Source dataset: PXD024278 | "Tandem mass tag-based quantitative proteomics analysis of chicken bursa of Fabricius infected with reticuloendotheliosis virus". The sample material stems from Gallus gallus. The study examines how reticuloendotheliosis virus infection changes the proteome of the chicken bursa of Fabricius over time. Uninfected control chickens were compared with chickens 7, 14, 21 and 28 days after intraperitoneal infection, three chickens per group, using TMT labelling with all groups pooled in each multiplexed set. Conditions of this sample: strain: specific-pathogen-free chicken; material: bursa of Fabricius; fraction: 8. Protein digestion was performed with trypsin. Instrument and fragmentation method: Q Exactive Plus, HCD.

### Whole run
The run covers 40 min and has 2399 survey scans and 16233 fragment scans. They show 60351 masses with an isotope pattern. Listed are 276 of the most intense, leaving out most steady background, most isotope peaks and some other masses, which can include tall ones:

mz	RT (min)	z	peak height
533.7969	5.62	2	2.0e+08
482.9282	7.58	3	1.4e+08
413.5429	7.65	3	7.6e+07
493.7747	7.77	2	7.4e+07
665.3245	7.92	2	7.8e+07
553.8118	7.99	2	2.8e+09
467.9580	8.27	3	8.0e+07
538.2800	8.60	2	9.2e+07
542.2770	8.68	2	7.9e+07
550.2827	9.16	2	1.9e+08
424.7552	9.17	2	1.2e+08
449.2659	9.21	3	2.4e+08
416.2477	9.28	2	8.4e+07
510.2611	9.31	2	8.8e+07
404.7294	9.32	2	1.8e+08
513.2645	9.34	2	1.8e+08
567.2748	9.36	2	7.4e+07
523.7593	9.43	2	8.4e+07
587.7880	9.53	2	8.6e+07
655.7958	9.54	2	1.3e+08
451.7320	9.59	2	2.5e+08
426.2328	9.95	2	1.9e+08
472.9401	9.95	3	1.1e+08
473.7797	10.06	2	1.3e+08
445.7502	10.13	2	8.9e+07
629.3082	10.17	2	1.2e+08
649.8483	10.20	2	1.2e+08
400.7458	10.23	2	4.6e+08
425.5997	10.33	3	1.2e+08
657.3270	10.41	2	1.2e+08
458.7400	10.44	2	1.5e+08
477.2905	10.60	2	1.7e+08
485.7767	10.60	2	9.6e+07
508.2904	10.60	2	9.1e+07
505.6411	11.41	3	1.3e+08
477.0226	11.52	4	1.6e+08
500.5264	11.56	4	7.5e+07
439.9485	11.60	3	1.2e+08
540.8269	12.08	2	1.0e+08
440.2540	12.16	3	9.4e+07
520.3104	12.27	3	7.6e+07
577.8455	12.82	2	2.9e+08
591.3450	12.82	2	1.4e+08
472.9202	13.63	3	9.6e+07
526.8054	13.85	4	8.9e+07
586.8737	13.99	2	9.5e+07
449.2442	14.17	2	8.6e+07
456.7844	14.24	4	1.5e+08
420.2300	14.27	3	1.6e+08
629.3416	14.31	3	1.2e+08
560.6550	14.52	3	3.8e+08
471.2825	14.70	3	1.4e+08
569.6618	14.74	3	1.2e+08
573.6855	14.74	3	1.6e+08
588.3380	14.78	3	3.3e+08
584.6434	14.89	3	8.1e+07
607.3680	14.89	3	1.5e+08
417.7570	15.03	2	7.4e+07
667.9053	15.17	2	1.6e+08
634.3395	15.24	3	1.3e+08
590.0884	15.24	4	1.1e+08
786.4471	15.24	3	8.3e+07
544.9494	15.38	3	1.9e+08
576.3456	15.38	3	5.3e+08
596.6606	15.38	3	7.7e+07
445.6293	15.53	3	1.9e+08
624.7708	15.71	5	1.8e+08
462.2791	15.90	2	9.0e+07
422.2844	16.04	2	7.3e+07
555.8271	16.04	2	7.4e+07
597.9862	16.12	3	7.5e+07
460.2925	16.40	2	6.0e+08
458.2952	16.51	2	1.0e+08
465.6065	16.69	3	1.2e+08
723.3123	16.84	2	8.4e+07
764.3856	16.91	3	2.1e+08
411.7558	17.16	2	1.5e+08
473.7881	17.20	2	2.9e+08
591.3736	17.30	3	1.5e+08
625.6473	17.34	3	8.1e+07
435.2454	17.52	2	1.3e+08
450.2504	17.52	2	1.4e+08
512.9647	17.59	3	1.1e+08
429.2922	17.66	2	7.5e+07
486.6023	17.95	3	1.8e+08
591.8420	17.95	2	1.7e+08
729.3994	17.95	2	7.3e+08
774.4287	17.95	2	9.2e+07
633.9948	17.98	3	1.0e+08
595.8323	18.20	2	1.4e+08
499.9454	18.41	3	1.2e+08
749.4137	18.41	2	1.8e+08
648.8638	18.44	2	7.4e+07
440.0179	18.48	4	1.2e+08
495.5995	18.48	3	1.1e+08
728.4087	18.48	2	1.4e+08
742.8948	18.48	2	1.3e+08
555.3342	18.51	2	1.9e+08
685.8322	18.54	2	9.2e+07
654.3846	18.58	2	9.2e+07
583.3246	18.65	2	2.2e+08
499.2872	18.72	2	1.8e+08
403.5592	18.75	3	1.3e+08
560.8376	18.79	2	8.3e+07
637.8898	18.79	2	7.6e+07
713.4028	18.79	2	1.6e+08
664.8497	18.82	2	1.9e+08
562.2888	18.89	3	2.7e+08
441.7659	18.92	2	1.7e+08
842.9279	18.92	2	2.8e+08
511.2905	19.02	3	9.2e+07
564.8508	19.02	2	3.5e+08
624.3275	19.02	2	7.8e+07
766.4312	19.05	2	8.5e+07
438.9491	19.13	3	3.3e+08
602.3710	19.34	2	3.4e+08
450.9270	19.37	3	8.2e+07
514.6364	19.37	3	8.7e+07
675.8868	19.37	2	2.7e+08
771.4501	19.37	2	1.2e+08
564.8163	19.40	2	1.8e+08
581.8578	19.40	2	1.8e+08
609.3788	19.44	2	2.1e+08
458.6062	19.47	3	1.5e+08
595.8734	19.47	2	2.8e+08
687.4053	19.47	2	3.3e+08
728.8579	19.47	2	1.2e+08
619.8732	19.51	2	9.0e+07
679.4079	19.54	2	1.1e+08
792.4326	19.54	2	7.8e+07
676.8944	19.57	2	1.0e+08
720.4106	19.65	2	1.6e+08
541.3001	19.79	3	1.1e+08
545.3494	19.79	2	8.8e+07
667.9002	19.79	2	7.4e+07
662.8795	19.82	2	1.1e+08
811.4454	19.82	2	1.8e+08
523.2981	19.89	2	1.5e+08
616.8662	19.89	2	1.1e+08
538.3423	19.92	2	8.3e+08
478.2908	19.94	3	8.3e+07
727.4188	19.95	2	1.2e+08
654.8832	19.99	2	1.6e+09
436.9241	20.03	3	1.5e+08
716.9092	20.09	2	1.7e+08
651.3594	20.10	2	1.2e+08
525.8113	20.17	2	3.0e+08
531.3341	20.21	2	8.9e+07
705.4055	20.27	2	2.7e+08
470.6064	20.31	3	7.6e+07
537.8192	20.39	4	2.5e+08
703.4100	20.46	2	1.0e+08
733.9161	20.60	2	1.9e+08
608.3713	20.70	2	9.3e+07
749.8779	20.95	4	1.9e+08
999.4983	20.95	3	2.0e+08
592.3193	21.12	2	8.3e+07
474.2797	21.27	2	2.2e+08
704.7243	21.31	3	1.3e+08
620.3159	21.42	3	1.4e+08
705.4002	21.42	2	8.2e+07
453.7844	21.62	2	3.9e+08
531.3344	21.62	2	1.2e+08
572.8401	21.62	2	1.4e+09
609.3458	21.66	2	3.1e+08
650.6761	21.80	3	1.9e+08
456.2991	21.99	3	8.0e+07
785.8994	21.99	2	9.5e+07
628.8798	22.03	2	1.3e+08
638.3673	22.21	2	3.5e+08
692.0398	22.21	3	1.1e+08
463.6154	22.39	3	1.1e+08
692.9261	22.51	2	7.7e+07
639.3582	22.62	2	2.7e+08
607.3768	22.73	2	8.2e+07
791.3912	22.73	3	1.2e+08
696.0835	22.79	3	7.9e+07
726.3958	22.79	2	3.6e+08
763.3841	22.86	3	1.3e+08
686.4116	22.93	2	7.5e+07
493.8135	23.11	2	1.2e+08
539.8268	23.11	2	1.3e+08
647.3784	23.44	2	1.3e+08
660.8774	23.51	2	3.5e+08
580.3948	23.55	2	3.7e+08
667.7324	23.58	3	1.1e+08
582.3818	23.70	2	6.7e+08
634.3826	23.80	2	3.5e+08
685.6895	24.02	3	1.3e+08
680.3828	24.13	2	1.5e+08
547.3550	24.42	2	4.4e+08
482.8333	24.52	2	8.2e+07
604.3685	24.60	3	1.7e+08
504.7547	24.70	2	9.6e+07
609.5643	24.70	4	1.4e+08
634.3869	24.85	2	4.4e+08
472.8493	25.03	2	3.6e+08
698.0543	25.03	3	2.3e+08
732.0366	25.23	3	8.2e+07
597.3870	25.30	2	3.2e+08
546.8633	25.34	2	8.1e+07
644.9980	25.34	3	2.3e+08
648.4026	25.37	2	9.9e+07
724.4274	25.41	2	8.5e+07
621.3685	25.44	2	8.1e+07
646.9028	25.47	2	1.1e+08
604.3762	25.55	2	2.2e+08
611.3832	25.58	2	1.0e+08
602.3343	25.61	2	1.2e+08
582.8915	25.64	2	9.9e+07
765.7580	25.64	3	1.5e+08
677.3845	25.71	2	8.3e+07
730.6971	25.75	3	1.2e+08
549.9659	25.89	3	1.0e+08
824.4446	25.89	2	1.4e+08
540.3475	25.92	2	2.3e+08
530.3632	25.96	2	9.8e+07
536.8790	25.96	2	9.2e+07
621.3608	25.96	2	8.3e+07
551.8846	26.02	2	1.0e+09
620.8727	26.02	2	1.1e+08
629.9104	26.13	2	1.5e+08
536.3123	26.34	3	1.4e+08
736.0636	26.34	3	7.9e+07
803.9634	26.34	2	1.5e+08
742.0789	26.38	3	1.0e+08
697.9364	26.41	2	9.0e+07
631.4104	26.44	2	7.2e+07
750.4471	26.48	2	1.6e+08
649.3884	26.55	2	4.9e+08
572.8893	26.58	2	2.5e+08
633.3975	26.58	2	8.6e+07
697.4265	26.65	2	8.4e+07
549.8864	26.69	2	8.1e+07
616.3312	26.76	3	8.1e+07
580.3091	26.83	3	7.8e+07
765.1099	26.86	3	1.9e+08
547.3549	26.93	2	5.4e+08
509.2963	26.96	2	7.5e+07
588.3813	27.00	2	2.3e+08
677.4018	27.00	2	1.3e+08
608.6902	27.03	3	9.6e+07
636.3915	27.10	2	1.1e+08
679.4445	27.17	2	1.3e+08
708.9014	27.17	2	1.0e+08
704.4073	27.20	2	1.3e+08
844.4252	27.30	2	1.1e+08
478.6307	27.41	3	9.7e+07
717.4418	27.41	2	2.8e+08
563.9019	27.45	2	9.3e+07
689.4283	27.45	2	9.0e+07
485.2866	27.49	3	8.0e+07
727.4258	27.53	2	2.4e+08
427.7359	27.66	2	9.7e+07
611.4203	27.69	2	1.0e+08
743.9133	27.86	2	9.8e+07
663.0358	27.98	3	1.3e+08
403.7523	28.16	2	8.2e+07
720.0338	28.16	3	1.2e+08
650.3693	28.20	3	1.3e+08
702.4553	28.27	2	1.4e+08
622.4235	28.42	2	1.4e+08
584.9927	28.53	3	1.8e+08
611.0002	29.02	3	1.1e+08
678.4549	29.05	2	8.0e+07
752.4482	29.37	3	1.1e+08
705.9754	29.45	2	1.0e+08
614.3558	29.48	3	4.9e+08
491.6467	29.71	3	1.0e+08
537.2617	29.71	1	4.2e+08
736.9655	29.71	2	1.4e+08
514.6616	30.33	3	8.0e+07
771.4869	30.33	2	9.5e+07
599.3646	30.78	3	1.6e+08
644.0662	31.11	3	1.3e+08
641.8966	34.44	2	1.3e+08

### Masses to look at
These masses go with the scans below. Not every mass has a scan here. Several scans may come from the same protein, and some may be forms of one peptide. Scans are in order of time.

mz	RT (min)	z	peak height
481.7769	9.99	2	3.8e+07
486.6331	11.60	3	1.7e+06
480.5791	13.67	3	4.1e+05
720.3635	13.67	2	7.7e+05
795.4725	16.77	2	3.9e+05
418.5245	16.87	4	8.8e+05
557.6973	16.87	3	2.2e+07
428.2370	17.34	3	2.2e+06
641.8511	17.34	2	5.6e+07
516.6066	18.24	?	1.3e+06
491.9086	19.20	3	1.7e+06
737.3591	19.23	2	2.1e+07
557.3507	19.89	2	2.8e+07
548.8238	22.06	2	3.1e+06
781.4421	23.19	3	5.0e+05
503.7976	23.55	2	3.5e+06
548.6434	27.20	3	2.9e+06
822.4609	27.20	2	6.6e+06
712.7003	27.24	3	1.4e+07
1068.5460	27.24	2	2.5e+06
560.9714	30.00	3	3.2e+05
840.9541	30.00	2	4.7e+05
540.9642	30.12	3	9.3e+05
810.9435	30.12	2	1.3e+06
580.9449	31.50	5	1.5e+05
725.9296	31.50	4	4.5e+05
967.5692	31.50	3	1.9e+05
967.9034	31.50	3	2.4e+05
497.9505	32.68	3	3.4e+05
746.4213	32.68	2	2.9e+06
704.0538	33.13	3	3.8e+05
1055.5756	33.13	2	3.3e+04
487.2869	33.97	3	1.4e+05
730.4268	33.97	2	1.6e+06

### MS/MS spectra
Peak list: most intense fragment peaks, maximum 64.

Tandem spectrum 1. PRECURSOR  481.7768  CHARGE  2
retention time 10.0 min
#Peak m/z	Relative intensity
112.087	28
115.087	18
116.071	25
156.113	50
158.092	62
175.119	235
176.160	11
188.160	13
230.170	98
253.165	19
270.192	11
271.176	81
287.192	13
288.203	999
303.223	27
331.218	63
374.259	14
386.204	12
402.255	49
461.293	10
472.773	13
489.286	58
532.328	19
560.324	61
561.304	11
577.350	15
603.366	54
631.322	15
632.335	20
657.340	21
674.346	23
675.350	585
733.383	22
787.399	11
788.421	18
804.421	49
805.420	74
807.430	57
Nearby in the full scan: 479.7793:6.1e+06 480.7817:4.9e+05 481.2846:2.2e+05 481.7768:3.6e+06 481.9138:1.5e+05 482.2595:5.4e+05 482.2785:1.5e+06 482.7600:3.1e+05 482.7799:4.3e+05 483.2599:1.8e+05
Best candidate: [TMT6plex]-TASADLR (0.90)
From: Collagen alpha-3(VI) chain (COL6A3, P15989)
Ion assignments:
288.203  y(2)+
675.350  b(5)+
175.119  y(1)+
230.170  cleaved tag
271.176  y(2)-NH3+
331.218  b(1)+
158.092  y(1)-NH3+
560.324  b(4)+
489.286  b(3)+
402.255  b(2)+
112.087  imm R-NH3
303.223  a(1)+
657.340  b(5)-H2O+
632.335  y(6)+
532.328  a(4)+
374.259  a(2)+
472.773  precursor-H2O++
386.204  y(3)-NH3+
561.304  y(5)+
270.192  y(2)-H2O+
461.293  a(3)+

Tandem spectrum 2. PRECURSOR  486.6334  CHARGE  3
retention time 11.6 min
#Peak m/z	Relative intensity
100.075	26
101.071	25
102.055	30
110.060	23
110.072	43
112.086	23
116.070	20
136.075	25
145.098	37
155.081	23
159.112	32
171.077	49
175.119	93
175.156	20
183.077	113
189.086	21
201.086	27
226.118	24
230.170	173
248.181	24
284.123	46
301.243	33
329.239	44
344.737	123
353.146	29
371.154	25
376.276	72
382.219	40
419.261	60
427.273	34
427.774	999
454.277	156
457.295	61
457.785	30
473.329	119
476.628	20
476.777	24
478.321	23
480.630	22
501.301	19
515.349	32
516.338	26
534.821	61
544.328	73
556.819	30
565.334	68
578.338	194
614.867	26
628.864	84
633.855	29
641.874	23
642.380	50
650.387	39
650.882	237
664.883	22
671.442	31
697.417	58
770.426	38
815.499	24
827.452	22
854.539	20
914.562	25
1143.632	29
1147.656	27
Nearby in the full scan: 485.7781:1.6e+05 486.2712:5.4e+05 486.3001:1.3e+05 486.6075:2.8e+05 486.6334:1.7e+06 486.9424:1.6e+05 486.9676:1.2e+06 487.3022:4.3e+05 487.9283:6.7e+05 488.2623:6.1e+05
Best candidate: [TMT6plex]-VQSPEGVK[TMT6plex]R (0.99)
From: Nuclear protein localization protein 4 homolog (NPLOC4, A0A8V1ADC7)
Ion assignments:
230.170  cleaved tag
344.737  y(4)++
175.119  y(1)+
544.328  b(3)+
565.334  y(8)++
457.295  b(2)+
284.123  internal PEG
329.239  b(1)+
770.426  b(5)+
301.243  a(1)+
515.349  y(2)-NH3+
671.442  y(4)-NH3+
102.055  imm E
556.819  y(8)-NH3++
457.785  y(6)++
516.338  a(3)+
914.562  y(6)+
101.071  imm Q
371.154  internal SPEG
112.086  imm R-NH3
827.452  b(6)+
480.630  precursor-H2O+++
501.301  y(7)++

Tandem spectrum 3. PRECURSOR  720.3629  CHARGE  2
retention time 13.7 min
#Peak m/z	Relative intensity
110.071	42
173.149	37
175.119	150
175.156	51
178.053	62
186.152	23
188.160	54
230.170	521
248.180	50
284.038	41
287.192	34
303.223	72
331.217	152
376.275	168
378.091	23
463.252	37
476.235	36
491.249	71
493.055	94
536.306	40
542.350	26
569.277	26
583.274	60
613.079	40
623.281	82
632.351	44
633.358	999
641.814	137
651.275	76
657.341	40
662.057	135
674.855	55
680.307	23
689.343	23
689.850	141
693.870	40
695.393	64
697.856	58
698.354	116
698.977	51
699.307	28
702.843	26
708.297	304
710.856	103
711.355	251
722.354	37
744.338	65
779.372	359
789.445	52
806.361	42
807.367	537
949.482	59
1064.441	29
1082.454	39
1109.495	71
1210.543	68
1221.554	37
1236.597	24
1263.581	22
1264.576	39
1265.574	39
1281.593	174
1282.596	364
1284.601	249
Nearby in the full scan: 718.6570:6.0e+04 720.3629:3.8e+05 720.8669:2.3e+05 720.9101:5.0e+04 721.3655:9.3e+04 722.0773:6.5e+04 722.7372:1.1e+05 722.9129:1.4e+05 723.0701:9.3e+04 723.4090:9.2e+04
Best candidate: [TMT6plex]-TC[Carbamidomethyl]C[Carbamidomethyl]GVPC[Carbamidomethyl]K[TMT6plex] (0.99)
From: Collagen alpha-3(VI) chain (COL6A3, P15989)
Ion assignments:
633.358  y(3)+
807.367  b(5)+
230.170  cleaved tag
779.372  a(5)+
708.297  b(4)+
711.355  precursor-H2O++
376.275  y(1)+
331.217  b(1)+
623.281  a(3)+
651.275  b(3)+
303.223  a(1)+
491.249  b(2)+
1109.495  y(7)+
949.482  y(6)+
789.445  y(5)+
536.306  y(2)+
463.252  a(2)+
1064.441  b(7)+
680.307  a(4)+
378.091  internal C[Carbamidomethyl]C[Carbamidomethyl]G

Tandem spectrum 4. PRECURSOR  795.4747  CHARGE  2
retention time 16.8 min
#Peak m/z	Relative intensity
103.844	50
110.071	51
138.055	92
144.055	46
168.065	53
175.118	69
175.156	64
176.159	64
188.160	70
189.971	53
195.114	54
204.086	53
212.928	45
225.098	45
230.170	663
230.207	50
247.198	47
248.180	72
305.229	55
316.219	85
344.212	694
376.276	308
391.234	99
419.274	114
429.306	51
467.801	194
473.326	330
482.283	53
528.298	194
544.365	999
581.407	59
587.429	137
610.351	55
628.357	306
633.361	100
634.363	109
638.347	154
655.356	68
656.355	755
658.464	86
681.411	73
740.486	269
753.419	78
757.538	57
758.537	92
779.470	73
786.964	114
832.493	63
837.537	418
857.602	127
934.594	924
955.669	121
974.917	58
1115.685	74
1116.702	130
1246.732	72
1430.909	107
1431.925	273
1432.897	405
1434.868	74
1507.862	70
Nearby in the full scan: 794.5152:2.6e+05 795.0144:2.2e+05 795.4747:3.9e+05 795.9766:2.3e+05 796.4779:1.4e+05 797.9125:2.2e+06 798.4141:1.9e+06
Best candidate: [TMT6plex]-NPSQPPPVPAK[TMT6plex] (0.99)
From: SAM and SH3 domain-containing protein 1 (SASH1, A0A8V0XU49)
Ion assignments:
544.365  y(3)+
934.594  y(7)+
656.355  b(4)+
344.212  b(1)+
230.170  cleaved tag
837.537  y(6)+
376.276  y(1)+
628.357  a(4)+
740.486  y(5)+
467.801  y(7)++
528.298  b(3)+
638.347  b(4)-H2O+
786.964  precursor-NH3++
419.274  y(6)++
391.234  internal PPPV
316.219  a(1)+
1246.732  y(10)+
195.114  internal PP

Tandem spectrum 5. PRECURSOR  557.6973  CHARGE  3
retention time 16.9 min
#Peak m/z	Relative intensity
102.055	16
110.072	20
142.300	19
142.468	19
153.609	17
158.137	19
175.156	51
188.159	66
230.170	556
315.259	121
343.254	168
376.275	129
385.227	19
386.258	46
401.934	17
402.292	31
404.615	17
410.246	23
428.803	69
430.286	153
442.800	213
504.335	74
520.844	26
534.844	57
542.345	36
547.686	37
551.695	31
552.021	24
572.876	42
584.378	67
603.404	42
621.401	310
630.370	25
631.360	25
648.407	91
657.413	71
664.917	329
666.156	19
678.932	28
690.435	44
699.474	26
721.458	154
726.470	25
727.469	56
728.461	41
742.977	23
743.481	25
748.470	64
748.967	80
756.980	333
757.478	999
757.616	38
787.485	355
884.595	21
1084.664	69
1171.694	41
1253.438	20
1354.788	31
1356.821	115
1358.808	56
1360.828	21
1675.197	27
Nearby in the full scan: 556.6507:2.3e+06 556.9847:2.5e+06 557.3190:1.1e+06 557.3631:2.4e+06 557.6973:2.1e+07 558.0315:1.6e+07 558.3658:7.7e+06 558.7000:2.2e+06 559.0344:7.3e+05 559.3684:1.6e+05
Best candidate: [TMT6plex]-LSPK[TMT6plex]PSVQK[TMT6plex] (0.99)
From: Pro-interleukin-16 (IL-16, Q70XC4)
Ion assignments:
230.170  cleaved tag
787.485  y(5)+
664.917  y(8)++
621.401  y(7)++
442.800  b(4)++
343.254  b(1)+
430.286  b(2)+
376.275  y(1)+
315.259  a(1)+
648.407  b(8)++
504.335  y(2)+
584.378  b(7)++
534.844  b(6)++
690.435  y(4)+
572.876  y(6)++
603.404  y(3)+
542.345  internal SPK[TMT6plex]
551.695  precursor-H2O+++
402.292  a(2)+
552.021  precursor-NH3+++
884.595  b(4)+

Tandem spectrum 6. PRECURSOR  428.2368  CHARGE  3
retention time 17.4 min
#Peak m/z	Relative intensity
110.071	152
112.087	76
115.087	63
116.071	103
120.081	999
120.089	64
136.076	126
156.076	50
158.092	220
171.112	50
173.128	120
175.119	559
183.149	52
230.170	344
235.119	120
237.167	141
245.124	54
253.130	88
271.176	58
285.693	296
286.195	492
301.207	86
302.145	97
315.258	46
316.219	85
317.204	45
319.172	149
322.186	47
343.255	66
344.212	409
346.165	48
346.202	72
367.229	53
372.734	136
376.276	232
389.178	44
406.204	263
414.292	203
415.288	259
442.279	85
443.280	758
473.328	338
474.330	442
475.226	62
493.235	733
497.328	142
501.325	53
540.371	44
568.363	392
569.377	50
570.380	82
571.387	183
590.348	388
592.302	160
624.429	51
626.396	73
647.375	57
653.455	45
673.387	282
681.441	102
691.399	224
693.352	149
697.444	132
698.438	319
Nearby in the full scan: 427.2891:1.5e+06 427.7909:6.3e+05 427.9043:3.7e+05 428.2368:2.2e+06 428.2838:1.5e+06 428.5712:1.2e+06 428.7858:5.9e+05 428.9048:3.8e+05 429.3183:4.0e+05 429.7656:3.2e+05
Best candidate: [TMT6plex]-NVFTVSSGSR (0.99)
From: Collagen alpha-3(VI) chain (COL6A3, P15989)
Ion assignments:
120.081  imm F
443.280  b(2)+
493.235  y(5)+
175.119  y(1)+
344.212  b(1)+
590.348  b(3)+
230.170  cleaved tag
673.387  b(4)-H2O+
406.204  y(4)+
415.288  a(2)+
691.399  b(4)+
158.092  y(1)-NH3+
592.302  y(6)+
693.352  y(7)+
319.172  y(3)+
302.145  y(3)-NH3+
316.219  a(1)+
112.087  imm R-NH3
475.226  y(5)-H2O+
245.124  y(2)-NH3+
389.178  y(4)-NH3+

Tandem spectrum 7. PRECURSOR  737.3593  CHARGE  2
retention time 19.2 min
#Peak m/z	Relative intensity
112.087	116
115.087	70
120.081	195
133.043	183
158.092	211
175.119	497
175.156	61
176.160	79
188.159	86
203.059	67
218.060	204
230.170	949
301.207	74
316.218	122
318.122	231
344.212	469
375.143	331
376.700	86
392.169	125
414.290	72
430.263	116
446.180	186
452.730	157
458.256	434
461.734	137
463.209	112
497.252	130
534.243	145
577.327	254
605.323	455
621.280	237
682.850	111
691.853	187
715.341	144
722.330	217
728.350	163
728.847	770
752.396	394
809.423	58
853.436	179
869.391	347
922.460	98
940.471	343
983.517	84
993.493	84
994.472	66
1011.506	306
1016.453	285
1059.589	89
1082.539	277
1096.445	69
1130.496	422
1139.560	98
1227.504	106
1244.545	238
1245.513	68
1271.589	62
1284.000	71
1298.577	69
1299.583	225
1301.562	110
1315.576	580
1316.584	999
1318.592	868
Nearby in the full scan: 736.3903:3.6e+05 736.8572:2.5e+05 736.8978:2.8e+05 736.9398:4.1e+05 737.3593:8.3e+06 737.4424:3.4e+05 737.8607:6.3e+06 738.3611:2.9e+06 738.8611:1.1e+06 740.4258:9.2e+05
Best candidate: [TMT6plex]-NNFFTSAAGC[Carbamidomethyl]R (0.99)
From: Collagen alpha-3(VI) chain (COL6A3, P15989)
Ion assignments:
230.170  cleaved tag
728.847  precursor-NH3++
175.119  y(1)+
344.212  b(1)+
605.323  b(3)+
458.256  b(2)+
1130.496  y(10)+
752.396  b(4)+
869.391  y(8)+
940.471  b(6)+
375.143  y(3)-NH3+
1011.506  b(7)+
1016.453  y(9)+
1082.539  b(8)+
577.327  a(3)+
621.280  y(6)+
318.122  y(2)-NH3+
1299.583  b(10)+
722.330  y(7)+
158.092  y(1)-NH3+
218.060  internal GC[Carbamidomethyl]
120.081  imm F
446.180  y(4)-NH3+
133.043  imm C(cam)
853.436  b(5)+
728.350  precursor-H2O++
534.243  y(5)+
392.169  y(3)+
316.218  a(1)+
430.263  a(2)+
112.087  imm R-NH3
463.209  y(4)+
922.460  b(6)-H2O+
1139.560  b(9)+
993.493  b(7)-H2O+
983.517  a(7)+
994.472  b(7)-NH3+

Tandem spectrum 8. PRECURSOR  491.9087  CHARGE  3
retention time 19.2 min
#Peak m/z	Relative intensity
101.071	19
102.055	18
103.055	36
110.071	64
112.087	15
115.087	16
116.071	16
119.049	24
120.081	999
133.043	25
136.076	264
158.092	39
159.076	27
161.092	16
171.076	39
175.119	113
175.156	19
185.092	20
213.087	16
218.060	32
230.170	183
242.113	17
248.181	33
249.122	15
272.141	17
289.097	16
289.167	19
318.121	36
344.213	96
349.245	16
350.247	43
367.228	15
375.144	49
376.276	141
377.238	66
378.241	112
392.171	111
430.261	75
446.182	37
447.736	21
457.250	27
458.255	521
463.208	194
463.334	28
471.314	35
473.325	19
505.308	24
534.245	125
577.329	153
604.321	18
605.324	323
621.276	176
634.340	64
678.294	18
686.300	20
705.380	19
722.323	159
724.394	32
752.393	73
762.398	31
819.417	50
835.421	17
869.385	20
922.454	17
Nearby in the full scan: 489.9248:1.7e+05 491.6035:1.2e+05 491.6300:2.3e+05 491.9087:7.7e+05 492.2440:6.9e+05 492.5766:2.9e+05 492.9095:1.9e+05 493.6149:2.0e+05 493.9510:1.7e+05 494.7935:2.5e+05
The same neutral mass as scan 7, in a different charge state and at about the same time. The peaks in common include that scan's b(4)+, y(1)+, y(3)+, y(4)+, y(5)+, y(6)+, y(7)+ and y(8)+.
Best candidate: [TMT6plex]-NNFFTSAAGC[Carbamidomethyl]R (0.99)
From: Collagen alpha-3(VI) chain (COL6A3, P15989)
Ion assignments:
120.081  imm F
458.255  b(2)+
605.324  b(3)+
463.208  y(4)+
230.170  cleaved tag
621.276  y(6)+
722.323  y(7)+
577.329  a(3)+
534.245  y(5)+
175.119  y(1)+
392.171  y(3)+
344.213  b(1)+
430.261  a(2)+
752.393  b(4)+
375.144  y(3)-NH3+
158.092  y(1)-NH3+
446.182  y(4)-NH3+
318.121  y(2)-NH3+
218.060  internal GC[Carbamidomethyl]
724.394  a(4)+
159.076  internal SA
133.043  imm C(cam)
869.385  y(8)+
922.454  b(6)-H2O+
289.097  internal AGC[Carbamidomethyl]
112.087  imm R-NH3
249.122  internal FT

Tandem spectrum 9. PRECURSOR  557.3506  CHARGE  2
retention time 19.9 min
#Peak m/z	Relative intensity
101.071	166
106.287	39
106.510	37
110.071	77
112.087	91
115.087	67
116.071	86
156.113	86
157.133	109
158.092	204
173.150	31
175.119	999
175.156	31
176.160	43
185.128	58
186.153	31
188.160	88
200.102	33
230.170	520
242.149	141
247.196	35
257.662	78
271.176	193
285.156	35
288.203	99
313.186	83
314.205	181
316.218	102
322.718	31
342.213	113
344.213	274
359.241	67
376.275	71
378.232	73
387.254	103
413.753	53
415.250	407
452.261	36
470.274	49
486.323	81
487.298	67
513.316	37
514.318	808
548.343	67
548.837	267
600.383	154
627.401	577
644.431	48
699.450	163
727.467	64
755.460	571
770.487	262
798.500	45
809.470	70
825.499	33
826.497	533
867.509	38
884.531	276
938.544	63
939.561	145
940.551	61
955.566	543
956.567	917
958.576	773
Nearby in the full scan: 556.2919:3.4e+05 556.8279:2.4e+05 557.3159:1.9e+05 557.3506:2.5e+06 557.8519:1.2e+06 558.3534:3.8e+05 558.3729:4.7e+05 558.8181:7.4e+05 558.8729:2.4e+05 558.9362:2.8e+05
Best candidate: [TMT6plex]-NAVLQAIR (0.99)
From: Collagen alpha-3(VI) chain (COL6A3, P15989)
Ion assignments:
175.119  y(1)+
514.318  b(3)+
627.401  b(4)+
755.460  b(5)+
826.497  b(6)+
230.170  cleaved tag
415.250  b(2)+
344.213  b(1)+
548.837  precursor-NH3++
770.487  y(7)+
158.092  y(1)-NH3+
271.176  y(2)-NH3+
101.071  imm Q
699.450  y(6)+
600.383  y(5)+
242.149  internal LQ
342.213  y(3)-NH3+
157.133  internal AI-CO
387.254  a(2)+
316.218  a(1)+
288.203  y(2)+
112.087  imm R-NH3
313.186  internal LQA
486.323  a(3)+
809.470  b(6)-NH3+
548.343  precursor-H2O++
487.298  y(4)+
359.241  y(3)+
727.467  a(5)+
185.128  internal AI
470.274  y(4)-NH3+
798.500  a(6)+
200.102  internal QA

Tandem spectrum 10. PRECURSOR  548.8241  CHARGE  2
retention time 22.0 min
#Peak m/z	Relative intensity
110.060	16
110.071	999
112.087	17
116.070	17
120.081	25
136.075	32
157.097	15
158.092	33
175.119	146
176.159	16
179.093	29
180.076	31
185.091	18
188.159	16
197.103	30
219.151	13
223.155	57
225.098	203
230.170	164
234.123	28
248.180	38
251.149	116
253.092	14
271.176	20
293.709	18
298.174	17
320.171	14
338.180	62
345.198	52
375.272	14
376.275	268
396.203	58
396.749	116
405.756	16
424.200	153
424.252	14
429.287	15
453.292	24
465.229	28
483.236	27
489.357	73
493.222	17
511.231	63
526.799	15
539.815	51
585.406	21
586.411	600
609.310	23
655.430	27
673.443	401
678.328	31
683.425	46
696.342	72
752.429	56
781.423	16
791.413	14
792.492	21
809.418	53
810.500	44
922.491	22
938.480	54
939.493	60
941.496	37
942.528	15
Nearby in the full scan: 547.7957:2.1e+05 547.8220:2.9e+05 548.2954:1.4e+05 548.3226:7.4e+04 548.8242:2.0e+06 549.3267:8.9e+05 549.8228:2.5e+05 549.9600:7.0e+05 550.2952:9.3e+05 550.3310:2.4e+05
Best candidate: [Acetyl]-MLHSPLK[TMT6plex] (0.99)
From: Plakophilin-1 (PKP1, A0A8V1A511)
Ion assignments:
110.071  imm H
586.411  y(3)+
673.443  y(4)+
376.275  y(1)+
225.098  internal HS
230.170  cleaved tag
424.200  b(3)+
396.749  y(5)-H2O++
251.149  internal LH
489.357  y(2)+
511.231  b(4)+
338.180  internal LHS
396.203  a(3)+
223.155  internal LH-CO
539.815  precursor-H2O++
810.500  y(5)+
197.103  internal HS-CO
655.430  y(4)-H2O+
483.236  a(4)+
453.292  y(6)-H2O++
792.492  y(5)-H2O+
185.091  internal SP
298.174  internal SPL
493.222  b(4)-H2O+
405.756  y(5)++
157.097  internal SP-CO
320.171  internal LHS-H2O

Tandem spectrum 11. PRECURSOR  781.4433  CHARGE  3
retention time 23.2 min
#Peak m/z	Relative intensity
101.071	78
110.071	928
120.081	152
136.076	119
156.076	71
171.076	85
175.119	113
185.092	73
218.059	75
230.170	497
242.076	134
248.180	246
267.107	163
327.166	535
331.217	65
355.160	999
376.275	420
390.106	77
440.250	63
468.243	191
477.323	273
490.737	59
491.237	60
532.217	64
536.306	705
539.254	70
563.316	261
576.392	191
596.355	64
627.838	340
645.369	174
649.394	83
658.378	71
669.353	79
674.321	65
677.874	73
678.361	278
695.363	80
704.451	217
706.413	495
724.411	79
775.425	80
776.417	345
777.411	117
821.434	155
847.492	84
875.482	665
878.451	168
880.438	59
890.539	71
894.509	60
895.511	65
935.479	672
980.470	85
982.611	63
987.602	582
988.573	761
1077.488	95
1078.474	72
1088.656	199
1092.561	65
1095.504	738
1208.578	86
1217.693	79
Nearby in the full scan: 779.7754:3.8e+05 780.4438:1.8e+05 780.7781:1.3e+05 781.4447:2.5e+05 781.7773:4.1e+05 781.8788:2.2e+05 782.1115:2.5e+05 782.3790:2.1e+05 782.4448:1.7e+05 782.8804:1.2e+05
Best candidate: [TMT6plex]-TLSGGMVIHETPSVQVTK[TMT6plex] (0.99)
From: Collagen alpha-3(VI) chain (COL6A3, P15989)
Ion assignments:
110.071  imm H
988.573  b(8)+
875.482  b(7)+
987.602  y(7)+
230.170  cleaved tag
376.275  y(1)+
776.417  b(6)+
627.838  b(10)++
678.361  b(11)++
477.323  y(2)+
563.316  b(9)++
704.451  y(4)+
1088.656  y(8)+
576.392  y(3)+
645.369  b(5)+
267.107  internal HE
847.492  a(7)+
669.353  b(11)-H2O++
1217.693  y(9)+
101.071  imm Q
185.092  internal PS
677.874  y(10)++
890.539  y(6)+
331.217  b(1)+

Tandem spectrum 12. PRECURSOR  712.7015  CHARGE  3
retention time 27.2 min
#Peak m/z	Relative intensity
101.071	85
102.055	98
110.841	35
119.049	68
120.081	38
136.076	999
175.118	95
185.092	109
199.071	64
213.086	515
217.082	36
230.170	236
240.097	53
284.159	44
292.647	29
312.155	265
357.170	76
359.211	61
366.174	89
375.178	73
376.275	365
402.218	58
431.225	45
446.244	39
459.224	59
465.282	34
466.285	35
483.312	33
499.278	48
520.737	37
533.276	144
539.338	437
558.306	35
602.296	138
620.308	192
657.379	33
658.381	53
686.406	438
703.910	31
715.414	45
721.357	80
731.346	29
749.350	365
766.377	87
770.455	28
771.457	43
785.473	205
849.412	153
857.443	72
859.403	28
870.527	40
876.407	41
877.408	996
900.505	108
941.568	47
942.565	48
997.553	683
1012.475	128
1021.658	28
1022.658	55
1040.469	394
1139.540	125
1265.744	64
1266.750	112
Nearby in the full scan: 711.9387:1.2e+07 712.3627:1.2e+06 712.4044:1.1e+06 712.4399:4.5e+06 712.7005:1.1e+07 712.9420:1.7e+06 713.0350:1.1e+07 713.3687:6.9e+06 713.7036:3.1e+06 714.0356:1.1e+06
Best candidate: [TMT6plex]-ESSSEQYVPDVFYK[TMT6plex] (0.99)
From: Nuclear protein localization protein 4 homolog (NPLOC4, A0A8V1ADC7)
Ion assignments:
136.076  imm Y
877.408  b(6)+
997.553  y(6)+
213.086  internal PD
686.406  y(3)+
539.338  y(2)+
1040.469  b(7)+
749.350  b(5)+
376.275  y(1)+
312.155  internal VPD
230.170  cleaved tag
785.473  y(4)+
620.308  b(4)+
849.412  a(6)+
533.276  b(3)+
602.296  b(4)-H2O+
1012.475  a(7)+
1139.540  b(8)+
185.092  internal PD-CO
900.505  y(5)+
102.055  imm E
101.071  imm Q
721.357  a(5)+
199.071  internal SE-H2O
359.211  b(1)+
459.224  internal PDVF
499.278  y(6)++
446.244  b(2)+
120.081  imm F
217.082  internal SE
731.346  b(5)-H2O+
859.403  b(6)-H2O+

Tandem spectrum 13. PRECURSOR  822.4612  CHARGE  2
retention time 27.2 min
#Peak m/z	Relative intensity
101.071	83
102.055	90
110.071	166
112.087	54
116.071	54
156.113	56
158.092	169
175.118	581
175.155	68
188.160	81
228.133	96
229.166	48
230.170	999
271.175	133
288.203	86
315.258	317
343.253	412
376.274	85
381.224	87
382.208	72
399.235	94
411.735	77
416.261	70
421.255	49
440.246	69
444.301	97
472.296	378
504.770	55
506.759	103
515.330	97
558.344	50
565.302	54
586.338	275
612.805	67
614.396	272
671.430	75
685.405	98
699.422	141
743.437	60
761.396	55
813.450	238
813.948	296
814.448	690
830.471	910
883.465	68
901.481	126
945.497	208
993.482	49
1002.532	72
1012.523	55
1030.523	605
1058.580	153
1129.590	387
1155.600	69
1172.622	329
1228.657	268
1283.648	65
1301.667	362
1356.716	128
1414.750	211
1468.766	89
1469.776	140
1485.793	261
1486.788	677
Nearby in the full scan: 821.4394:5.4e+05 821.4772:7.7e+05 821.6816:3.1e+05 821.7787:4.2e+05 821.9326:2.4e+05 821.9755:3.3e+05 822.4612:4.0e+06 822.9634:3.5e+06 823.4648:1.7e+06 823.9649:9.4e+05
Best candidate: [TMT6plex]-LENLDSEVVQLR (0.99)
From: DNA polymerase delta interacting protein 2 (POLDIP2, A0A8V1AM26)
Ion assignments:
230.170  cleaved tag
830.471  y(7)+
814.448  b(5)+
1030.523  b(7)+
175.118  y(1)+
343.253  b(1)+
1129.590  b(8)+
472.296  b(2)+
1301.667  y(11)+
1172.622  y(10)+
315.258  a(1)+
813.948  precursor-NH3++
586.338  b(3)+
614.396  y(5)+
1228.657  b(9)+
813.450  precursor-H2O++
945.497  y(8)+
158.092  y(1)-NH3+
1058.580  y(9)+
699.422  b(4)+
271.175  y(2)-NH3+
1356.716  b(10)+
901.481  b(6)+
444.301  a(2)+
515.330  y(4)+
228.133  internal NL
399.235  y(3)-NH3+
102.055  imm E
288.203  y(2)+
101.071  imm Q
671.430  a(4)+
1002.532  a(7)+
416.261  y(3)+
1155.600  y(10)-NH3+
883.465  b(6)-H2O+
1283.648  y(11)-H2O+
743.437  y(6)+
112.087  imm R-NH3
558.344  a(3)+

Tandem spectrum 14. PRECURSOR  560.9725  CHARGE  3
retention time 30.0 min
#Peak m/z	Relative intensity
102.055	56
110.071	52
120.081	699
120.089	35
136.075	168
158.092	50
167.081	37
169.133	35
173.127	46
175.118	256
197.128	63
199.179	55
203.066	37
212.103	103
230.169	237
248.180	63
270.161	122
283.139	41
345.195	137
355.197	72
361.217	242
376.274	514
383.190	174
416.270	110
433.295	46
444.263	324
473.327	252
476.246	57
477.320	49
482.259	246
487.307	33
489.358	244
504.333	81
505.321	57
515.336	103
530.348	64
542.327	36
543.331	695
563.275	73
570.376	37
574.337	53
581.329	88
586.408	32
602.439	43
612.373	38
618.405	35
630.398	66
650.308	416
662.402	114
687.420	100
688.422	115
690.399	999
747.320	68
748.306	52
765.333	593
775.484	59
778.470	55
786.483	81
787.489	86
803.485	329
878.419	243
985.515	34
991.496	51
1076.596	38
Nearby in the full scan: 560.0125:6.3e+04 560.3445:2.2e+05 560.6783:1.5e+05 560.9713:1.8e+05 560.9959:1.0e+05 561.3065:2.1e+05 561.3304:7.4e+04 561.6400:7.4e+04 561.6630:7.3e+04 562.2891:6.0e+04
Best candidate: [TMT6plex]-DVVFLIDSSDSVR (0.99)
From: Collagen alpha-3(VI) chain (COL6A3, P15989)
Ion assignments:
690.399  b(4)+
120.081  imm F
543.331  b(3)+
765.333  y(7)+
650.308  y(6)+
803.485  b(5)+
444.263  b(2)+
175.118  y(1)+
878.419  y(8)+
361.217  y(3)+
230.169  cleaved tag
345.195  b(1)+
662.402  a(4)+
416.270  a(2)+
515.336  a(3)+
563.275  y(5)+
747.320  y(7)-H2O+
775.484  a(5)+
476.246  y(4)+
748.306  y(7)-NH3+
991.496  y(9)+
158.092  y(1)-NH3+
203.066  internal DS

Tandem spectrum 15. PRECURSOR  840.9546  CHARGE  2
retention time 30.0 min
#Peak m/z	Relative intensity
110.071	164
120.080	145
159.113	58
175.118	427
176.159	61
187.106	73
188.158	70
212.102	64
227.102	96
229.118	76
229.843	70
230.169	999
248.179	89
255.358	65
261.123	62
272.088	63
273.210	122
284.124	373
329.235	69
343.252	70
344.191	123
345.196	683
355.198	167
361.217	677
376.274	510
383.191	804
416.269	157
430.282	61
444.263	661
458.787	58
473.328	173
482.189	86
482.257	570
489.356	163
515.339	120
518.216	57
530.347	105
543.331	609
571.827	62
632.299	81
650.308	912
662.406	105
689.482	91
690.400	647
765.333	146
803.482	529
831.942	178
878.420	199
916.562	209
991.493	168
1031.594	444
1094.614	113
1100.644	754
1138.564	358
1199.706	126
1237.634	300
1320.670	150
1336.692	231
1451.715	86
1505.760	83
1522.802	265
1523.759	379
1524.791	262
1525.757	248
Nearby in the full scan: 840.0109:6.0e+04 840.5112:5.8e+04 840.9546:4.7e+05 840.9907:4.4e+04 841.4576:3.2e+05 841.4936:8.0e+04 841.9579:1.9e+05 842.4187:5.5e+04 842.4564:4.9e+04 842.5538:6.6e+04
The same neutral mass as scan 14, in a different charge state and at about the same time. The peaks in common include scan 14's b(4)+, b(5)+, y(1)+, y(3)+, y(6)+, y(7)+, y(8)+ and y(9)+.
Best candidate: [TMT6plex]-DVVFLIDSSDSVR (0.99)
From: Collagen alpha-3(VI) chain (COL6A3, P15989)
Ion assignments:
230.169  cleaved tag
650.308  y(6)+
345.196  b(1)+
361.217  y(3)+
444.263  b(2)+
690.400  b(4)+
543.331  b(3)+
803.482  b(5)+
1031.594  b(7)+
175.118  y(1)+
1138.564  y(10)+
1237.634  y(11)+
1336.692  y(12)+
916.562  b(6)+
878.420  y(8)+
831.942  precursor-H2O++
991.493  y(9)+
416.269  a(2)+
1320.670  b(10)+
765.333  y(7)+
120.080  imm F
344.191  y(3)-NH3+
515.339  a(3)+
662.406  a(4)+
632.299  y(6)-H2O+
229.118  internal ID
187.106  internal SV
159.113  internal SV-CO

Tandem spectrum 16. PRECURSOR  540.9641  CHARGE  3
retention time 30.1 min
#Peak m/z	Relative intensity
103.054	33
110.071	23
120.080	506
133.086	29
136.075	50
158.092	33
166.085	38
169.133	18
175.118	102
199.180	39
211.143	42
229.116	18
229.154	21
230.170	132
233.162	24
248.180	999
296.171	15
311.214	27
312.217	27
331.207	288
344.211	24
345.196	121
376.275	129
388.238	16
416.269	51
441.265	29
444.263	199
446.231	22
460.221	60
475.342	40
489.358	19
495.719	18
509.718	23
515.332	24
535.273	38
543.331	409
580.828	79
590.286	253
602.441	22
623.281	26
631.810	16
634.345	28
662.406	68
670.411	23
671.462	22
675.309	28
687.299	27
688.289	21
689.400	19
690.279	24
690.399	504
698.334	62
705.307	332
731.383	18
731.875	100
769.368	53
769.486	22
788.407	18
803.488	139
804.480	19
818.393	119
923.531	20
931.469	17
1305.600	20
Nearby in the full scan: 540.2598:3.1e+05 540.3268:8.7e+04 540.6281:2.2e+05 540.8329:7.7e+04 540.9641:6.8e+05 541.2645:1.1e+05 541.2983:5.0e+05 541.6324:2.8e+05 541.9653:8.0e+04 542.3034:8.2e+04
Best candidate: [TMT6plex]-DVVFLIDGSDGVR (0.99)
From: Collagen alpha-3(VI) chain (COL6A3, P15989)
Ion assignments:
120.080  imm F
690.399  b(4)+
543.331  b(3)+
705.307  y(7)+
331.207  y(3)+
590.286  y(6)+
444.263  b(2)+
803.488  b(5)+
230.170  cleaved tag
345.196  b(1)+
818.393  y(8)+
175.118  y(1)+
662.406  a(4)+
416.269  a(2)+
158.092  y(1)-NH3+
687.299  y(7)-H2O+
515.332  a(3)+
446.231  y(4)+
688.289  y(7)-NH3+
229.116  internal ID
931.469  y(9)+

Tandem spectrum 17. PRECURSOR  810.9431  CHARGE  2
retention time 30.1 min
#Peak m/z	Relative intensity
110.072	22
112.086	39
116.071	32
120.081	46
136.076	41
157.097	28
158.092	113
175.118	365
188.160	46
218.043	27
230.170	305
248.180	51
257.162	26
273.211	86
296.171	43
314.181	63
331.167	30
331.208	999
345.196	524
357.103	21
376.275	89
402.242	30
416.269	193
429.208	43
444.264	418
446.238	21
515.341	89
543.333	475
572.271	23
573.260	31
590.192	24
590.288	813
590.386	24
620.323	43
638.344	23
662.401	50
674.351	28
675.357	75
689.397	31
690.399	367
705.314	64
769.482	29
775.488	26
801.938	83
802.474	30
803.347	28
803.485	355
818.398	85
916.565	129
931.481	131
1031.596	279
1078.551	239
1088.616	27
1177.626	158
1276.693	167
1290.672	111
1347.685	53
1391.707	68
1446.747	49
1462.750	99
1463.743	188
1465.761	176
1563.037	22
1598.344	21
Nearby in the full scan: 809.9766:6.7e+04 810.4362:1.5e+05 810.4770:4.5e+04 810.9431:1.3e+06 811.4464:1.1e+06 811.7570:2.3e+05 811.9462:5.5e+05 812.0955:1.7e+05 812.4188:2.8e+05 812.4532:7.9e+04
The same neutral mass as scan 16, at another charge and at about the same time. Shared peaks include that scan's b(5)+, y(1)+, y(3)+, y(4)+, y(6)+, y(7)+, y(8)+ and y(9)+.
Best candidate: [TMT6plex]-DVVFLIDGSDGVR (0.99)
From: Collagen alpha-3(VI) chain (COL6A3, P15989)
Ion assignments:
331.208  y(3)+
590.288  y(6)+
345.196  b(1)+
543.333  b(3)+
444.264  b(2)+
690.399  b(4)+
175.118  y(1)+
803.485  b(5)+
230.170  cleaved tag
1031.596  b(7)+
1078.551  y(10)+
416.269  a(2)+
1276.693  y(12)+
1177.626  y(11)+
931.481  y(9)+
916.565  b(6)+
158.092  y(1)-NH3+
1290.672  b(10)+
515.341  a(3)+
818.398  y(8)+
801.938  precursor-H2O++
705.314  y(7)+
314.181  y(3)-NH3+
1347.685  b(11)+
662.401  a(4)+
120.081  imm F
429.208  y(4)-NH3+
112.086  imm R-NH3
573.260  y(6)-NH3+
157.097  internal GV
1088.616  b(8)+
257.162  y(2)-NH3+
775.488  a(5)+
572.271  y(6)-H2O+
446.238  y(4)+

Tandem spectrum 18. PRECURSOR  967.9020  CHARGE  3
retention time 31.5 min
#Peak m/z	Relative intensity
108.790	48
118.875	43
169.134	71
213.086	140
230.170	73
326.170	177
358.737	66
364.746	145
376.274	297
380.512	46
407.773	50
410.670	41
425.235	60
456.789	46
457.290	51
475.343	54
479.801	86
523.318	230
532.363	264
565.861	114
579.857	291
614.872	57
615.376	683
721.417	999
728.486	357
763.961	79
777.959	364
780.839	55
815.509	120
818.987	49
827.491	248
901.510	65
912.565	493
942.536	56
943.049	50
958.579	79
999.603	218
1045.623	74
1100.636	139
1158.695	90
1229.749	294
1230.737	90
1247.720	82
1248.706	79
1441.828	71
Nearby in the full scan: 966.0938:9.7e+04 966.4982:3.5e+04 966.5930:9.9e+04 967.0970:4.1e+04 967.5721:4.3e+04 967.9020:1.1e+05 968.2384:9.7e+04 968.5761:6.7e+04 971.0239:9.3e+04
Best candidate: [TMT6plex]-K[TMT6plex]EIESLAPDLVFTSPSPVGVK[TMT6plex] via the M+1 peak (0.99)
From: Collagen alpha-3(VI) chain (COL6A3, P15989)
Ion assignments:
721.417  b(9)++
615.376  b(7)++
912.565  y(7)+
777.959  b(10)++
728.486  y(5)+
376.274  y(1)+
1229.749  b(7)+
579.857  b(6)++
532.363  y(3)+
827.491  b(11)++
523.318  b(5)++
999.603  y(8)+
326.170  internal PDL
364.746  y(5)++
213.086  internal PD
1100.636  y(9)+
815.509  y(6)+
1158.695  b(6)+
479.801  b(4)++
1247.720  y(10)+
1045.623  b(5)+
230.170  cleaved tag
1441.828  b(9)+
358.737  b(2)++
425.235  internal PDLV
942.536  b(13)-H2O++
475.343  y(2)+
457.290  y(7)++ M+1
943.049  b(13)-NH3++
818.987  b(11)-NH3++
456.789  y(7)++

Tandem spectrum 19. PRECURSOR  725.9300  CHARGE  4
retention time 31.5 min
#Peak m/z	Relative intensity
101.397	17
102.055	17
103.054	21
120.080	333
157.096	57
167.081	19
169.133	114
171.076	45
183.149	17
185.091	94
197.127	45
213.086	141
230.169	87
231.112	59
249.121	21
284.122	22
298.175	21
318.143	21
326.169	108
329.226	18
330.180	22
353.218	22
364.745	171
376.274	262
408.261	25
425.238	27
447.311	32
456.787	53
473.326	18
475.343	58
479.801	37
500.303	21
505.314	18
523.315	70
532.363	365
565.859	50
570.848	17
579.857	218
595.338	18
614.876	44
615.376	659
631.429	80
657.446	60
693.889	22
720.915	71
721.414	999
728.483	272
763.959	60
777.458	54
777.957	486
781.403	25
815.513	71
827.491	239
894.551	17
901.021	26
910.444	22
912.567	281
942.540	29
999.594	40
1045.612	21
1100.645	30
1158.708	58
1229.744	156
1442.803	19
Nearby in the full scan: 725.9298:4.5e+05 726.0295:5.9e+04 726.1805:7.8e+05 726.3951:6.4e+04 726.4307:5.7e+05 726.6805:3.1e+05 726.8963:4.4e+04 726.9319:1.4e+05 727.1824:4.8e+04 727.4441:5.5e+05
Best candidate: [TMT6plex]-K[TMT6plex]EIESLAPDLVFTSPSPVGVK[TMT6plex] (0.99)
From: Collagen alpha-3(VI) chain (COL6A3, P15989)
Ion assignments:
721.414  b(9)++
615.376  b(7)++
777.957  b(10)++
532.363  y(3)+
120.080  imm F
912.567  y(7)+
728.483  y(5)+
376.274  y(1)+
827.491  b(11)++
579.857  b(6)++
364.745  y(5)++
1229.744  b(7)+
213.086  internal PD
169.133  internal PV-CO
326.169  internal PDL
185.091  internal SP
230.169  cleaved tag
631.429  y(4)+
815.513  y(6)+
523.315  b(5)++
231.112  internal FT-H2O
475.343  y(2)+
1158.708  b(6)+
157.096  internal VG
456.787  y(7)++
197.127  internal PV
999.594  y(8)+
479.801  b(4)++
1100.645  y(9)+
942.540  b(13)-H2O++
425.238  internal PDLV
901.021  b(12)++
408.261  y(6)++
284.122  internal APD
353.218  internal PVGV
500.303  y(8)++
249.121  internal FT
167.081  internal SP-H2O
102.055  imm E
894.551  y(7)-H2O+
570.848  b(6)-H2O++

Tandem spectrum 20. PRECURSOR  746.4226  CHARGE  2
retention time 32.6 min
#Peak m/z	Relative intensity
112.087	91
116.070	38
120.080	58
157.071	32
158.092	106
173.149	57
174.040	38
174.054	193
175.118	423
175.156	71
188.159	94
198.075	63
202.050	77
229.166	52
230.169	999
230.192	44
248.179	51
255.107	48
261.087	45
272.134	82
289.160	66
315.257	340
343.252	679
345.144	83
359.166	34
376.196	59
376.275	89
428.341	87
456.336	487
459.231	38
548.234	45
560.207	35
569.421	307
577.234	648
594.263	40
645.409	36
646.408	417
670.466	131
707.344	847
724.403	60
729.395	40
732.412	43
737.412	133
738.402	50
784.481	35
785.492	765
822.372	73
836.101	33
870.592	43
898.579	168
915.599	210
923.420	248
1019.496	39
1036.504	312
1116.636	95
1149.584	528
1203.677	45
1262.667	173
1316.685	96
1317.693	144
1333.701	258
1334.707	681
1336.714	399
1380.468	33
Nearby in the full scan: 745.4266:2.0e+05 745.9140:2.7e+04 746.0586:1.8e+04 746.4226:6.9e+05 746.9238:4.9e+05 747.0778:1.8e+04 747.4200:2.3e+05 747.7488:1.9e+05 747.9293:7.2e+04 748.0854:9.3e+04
Best candidate: [TMT6plex]-LLLTDLW[Dioxidation]SNR (0.90)
From: Plakophilin-1 (PKP1, A0A8V1A511)
Ion assignments:
230.169  cleaved tag
707.344  y(5)+
785.492  b(5)+
343.252  b(1)+
577.234  y(4)-NH3+
1149.584  y(9)+
456.336  b(2)+
175.118  y(1)+
315.257  a(1)+
1036.504  y(8)+
569.421  b(3)+
923.420  y(7)+
898.579  b(6)+
737.412  precursor-H2O++
670.466  b(4)+
158.092  y(1)-NH3+
1116.636  b(7)+
112.087  imm R-NH3
428.341  a(2)+
272.134  y(2)-NH3+
822.372  y(6)+
289.160  y(2)+
376.196  y(3)+
1203.677  b(8)+
548.234  internal TDLW[Dioxidation]
594.263  y(4)+
359.166  y(3)-NH3+

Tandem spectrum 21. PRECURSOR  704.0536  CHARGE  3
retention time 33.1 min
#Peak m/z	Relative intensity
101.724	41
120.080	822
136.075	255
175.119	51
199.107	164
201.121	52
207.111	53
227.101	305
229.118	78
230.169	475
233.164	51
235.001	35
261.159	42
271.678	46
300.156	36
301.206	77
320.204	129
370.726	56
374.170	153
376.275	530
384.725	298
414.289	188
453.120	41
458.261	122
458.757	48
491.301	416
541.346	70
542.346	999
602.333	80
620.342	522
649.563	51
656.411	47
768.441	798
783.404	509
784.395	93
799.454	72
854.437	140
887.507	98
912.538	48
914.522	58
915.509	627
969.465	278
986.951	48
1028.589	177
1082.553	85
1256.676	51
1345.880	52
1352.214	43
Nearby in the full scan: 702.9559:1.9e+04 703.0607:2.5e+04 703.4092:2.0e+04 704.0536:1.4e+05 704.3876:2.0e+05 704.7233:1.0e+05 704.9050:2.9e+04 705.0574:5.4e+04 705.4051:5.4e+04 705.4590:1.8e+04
Best candidate: [TMT6plex]-AIQPEFLLDAYEDK[TMT6plex] (0.99)
From: Collagen alpha-3(VI) chain (COL6A3, P15989)
Ion assignments:
542.346  b(3)+
120.080  imm F
768.441  b(5)+
915.509  b(6)+
376.275  y(1)+
620.342  y(3)+
783.404  y(4)+
230.169  cleaved tag
491.301  y(2)+
227.101  internal PE
969.465  y(6)+
136.075  imm Y
414.289  b(2)+
1028.589  b(7)+
199.107  internal PE-CO
374.170  internal PEF
854.437  y(5)+
1082.553  y(7)+
602.333  y(3)-H2O+
229.118  internal LD
301.206  b(1)+
201.121  internal LD-CO
233.164  internal FL-CO
261.159  internal FL
300.156  internal LDA

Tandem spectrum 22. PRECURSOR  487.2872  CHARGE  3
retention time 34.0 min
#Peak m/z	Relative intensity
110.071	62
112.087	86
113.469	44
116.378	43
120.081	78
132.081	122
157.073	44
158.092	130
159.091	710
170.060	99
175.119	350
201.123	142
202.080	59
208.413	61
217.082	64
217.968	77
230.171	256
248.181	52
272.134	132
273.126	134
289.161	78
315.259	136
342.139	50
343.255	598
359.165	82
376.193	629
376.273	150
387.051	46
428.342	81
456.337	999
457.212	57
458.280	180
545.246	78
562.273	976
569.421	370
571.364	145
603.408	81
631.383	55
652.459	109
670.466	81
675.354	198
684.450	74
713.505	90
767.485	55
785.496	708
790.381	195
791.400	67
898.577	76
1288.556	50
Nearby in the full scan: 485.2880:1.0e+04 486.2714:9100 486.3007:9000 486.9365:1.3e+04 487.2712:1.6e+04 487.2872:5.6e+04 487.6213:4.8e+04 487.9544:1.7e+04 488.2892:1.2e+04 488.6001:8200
Compared with scan 20, the neutral mass is about 31.99 Da lighter. Recurring here: that scan's b(2)+, b(3)+, b(4)+, b(5)+, b(6)+, y(1)+, y(2)+ and y(3)+. Moved by the same mass: that scan's y(4)+ to 562.273, y(5)+ to 675.354, y(6)+ to 790.381.
Best candidate: [TMT6plex]-LLLTDLWSNR (0.99)
From: Plakophilin-1 (PKP1, A0A8V1A511)
Ion assignments:
456.337  b(2)+
562.273  y(4)+
159.091  imm W
785.496  b(5)+
376.193  y(3)+
343.255  b(1)+
569.421  b(3)+
175.119  y(1)+
230.171  cleaved tag
675.354  y(5)+
790.381  y(6)+
315.259  a(1)+
273.126  y(4)-NH3++
272.134  y(2)-NH3+
158.092  y(1)-NH3+
652.459  b(4)-H2O+
112.087  imm R-NH3
359.165  y(3)-NH3+
670.466  b(4)+
428.342  a(2)+
545.246  y(4)-NH3+
289.161  y(2)+
898.577  b(6)+
217.082  internal TD
202.080  internal SN
767.485  b(5)-H2O+

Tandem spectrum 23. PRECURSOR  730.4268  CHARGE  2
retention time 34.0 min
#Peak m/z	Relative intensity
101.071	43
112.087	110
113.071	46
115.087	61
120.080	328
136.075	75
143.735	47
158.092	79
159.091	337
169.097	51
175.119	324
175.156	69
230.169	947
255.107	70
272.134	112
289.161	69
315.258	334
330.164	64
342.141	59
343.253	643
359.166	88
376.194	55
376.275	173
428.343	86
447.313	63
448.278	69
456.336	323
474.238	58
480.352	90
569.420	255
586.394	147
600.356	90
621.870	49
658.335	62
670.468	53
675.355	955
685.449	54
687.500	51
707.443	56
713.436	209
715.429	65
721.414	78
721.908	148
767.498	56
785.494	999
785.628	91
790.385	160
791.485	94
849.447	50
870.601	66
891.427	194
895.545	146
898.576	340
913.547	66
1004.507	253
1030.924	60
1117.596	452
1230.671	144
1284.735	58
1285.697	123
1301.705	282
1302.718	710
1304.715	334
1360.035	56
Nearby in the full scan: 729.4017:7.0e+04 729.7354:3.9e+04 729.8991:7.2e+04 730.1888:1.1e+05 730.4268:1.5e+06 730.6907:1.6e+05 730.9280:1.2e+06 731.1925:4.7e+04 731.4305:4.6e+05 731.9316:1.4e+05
The same neutral mass as scan 22, at another charge and at about the same time. Shared peaks include scan 22's b(4)+, b(5)+, b(6)+, y(1)+, y(2)+, y(3)+, y(5)+ and y(6)+.
Best candidate: [TMT6plex]-LLLTDLWSNR (0.99)
From: Plakophilin-1 (PKP1, A0A8V1A511)
Ion assignments:
785.494  b(5)+
675.355  y(5)+
230.169  cleaved tag
343.253  b(1)+
1117.596  y(9)+
898.576  b(6)+
159.091  imm W
315.258  a(1)+
175.119  y(1)+
456.336  b(2)+
569.420  b(3)+
1004.507  y(8)+
891.427  y(7)+
790.385  y(6)+
721.908  precursor-NH3++
272.134  y(2)-NH3+
112.087  imm R-NH3
359.166  y(3)-NH3+
428.343  a(2)+
158.092  y(1)-NH3+
721.414  precursor-H2O++
289.161  y(2)+
330.164  internal LTD
376.194  y(3)+
670.468  b(4)+

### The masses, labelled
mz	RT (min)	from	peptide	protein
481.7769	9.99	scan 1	[TMT6plex]-TASADLR	COL6A3
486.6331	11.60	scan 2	[TMT6plex]-VQSPEGVK[TMT6plex]R	NPLOC4
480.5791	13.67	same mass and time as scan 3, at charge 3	[TMT6plex]-TC[Carbamidomethyl]C[Carbamidomethyl]GVPC[Carbamidomethyl]K[TMT6plex]	COL6A3
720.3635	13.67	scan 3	[TMT6plex]-TC[Carbamidomethyl]C[Carbamidomethyl]GVPC[Carbamidomethyl]K[TMT6plex]	COL6A3
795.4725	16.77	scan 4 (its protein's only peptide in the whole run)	[TMT6plex]-NPSQPPPVPAK[TMT6plex]	SASH1 (rests on one peptide)
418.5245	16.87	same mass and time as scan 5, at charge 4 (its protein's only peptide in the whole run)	[TMT6plex]-LSPK[TMT6plex]PSVQK[TMT6plex]	IL-16 (rests on one peptide)
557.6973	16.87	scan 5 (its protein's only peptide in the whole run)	[TMT6plex]-LSPK[TMT6plex]PSVQK[TMT6plex]	IL-16 (rests on one peptide)
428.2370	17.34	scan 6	[TMT6plex]-NVFTVSSGSR	COL6A3
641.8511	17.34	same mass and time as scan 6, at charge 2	[TMT6plex]-NVFTVSSGSR	COL6A3
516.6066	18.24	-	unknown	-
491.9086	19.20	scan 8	[TMT6plex]-NNFFTSAAGC[Carbamidomethyl]R	COL6A3
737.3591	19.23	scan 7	[TMT6plex]-NNFFTSAAGC[Carbamidomethyl]R	COL6A3
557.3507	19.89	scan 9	[TMT6plex]-NAVLQAIR	COL6A3
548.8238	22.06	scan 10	[Acetyl]-MLHSPLK[TMT6plex]	PKP1
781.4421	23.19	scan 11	[TMT6plex]-TLSGGMVIHETPSVQVTK[TMT6plex]	COL6A3
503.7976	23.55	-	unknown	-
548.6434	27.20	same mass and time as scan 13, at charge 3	[TMT6plex]-LENLDSEVVQLR	POLDIP2
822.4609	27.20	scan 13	[TMT6plex]-LENLDSEVVQLR	POLDIP2
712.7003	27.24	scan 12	[TMT6plex]-ESSSEQYVPDVFYK[TMT6plex]	NPLOC4
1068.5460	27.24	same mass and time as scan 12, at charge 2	[TMT6plex]-ESSSEQYVPDVFYK[TMT6plex]	NPLOC4
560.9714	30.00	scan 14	[TMT6plex]-DVVFLIDSSDSVR	COL6A3
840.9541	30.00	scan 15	[TMT6plex]-DVVFLIDSSDSVR	COL6A3
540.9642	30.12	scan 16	[TMT6plex]-DVVFLIDGSDGVR	COL6A3
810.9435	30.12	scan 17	[TMT6plex]-DVVFLIDGSDGVR	COL6A3
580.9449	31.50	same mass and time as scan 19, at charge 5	[TMT6plex]-K[TMT6plex]EIESLAPDLVFTSPSPVGVK[TMT6plex]	COL6A3
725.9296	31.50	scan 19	[TMT6plex]-K[TMT6plex]EIESLAPDLVFTSPSPVGVK[TMT6plex]	COL6A3
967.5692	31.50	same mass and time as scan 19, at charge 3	[TMT6plex]-K[TMT6plex]EIESLAPDLVFTSPSPVGVK[TMT6plex]	COL6A3
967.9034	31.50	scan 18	[TMT6plex]-K[TMT6plex]EIESLAPDLVFTSPSPVGVK[TMT6plex] via the M+1 peak	COL6A3
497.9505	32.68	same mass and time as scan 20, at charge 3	[TMT6plex]-LLLTDLW[Dioxidation]SNR	PKP1
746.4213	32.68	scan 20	[TMT6plex]-LLLTDLW[Dioxidation]SNR	PKP1
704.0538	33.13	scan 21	[TMT6plex]-AIQPEFLLDAYEDK[TMT6plex]	COL6A3
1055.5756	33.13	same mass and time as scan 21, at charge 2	[TMT6plex]-AIQPEFLLDAYEDK[TMT6plex]	COL6A3
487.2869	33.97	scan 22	[TMT6plex]-LLLTDLWSNR	PKP1
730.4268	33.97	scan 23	[TMT6plex]-LLLTDLWSNR	PKP1

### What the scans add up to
- Scans 1, 3, 6, 7, 8, 9, 11, 14, 15, 16, 17, 18, 19 and 21: 10 peptides of Collagen alpha-3(VI) chain (COL6A3, P15989). These scans cover residues 533-543, 625-642, 1035-1047, 1081-1094, 1124-1133, 1217-1237, 1441-1453, 1502-1509, 1969-1975 and 2033-2040 of its 3137 residues.
- Scans 2 and 12: 2 peptides of Nuclear protein localization protein 4 homolog (NPLOC4, A0A8V1ADC7). These scans cover residues 63-71 and 469-482 of its 663 residues.
- Scans 10, 20, 22 and 23: 2 peptides of Plakophilin-1 (PKP1, A0A8V1A511). These scans cover residues 1-7 and 694-703 of its 734 residues.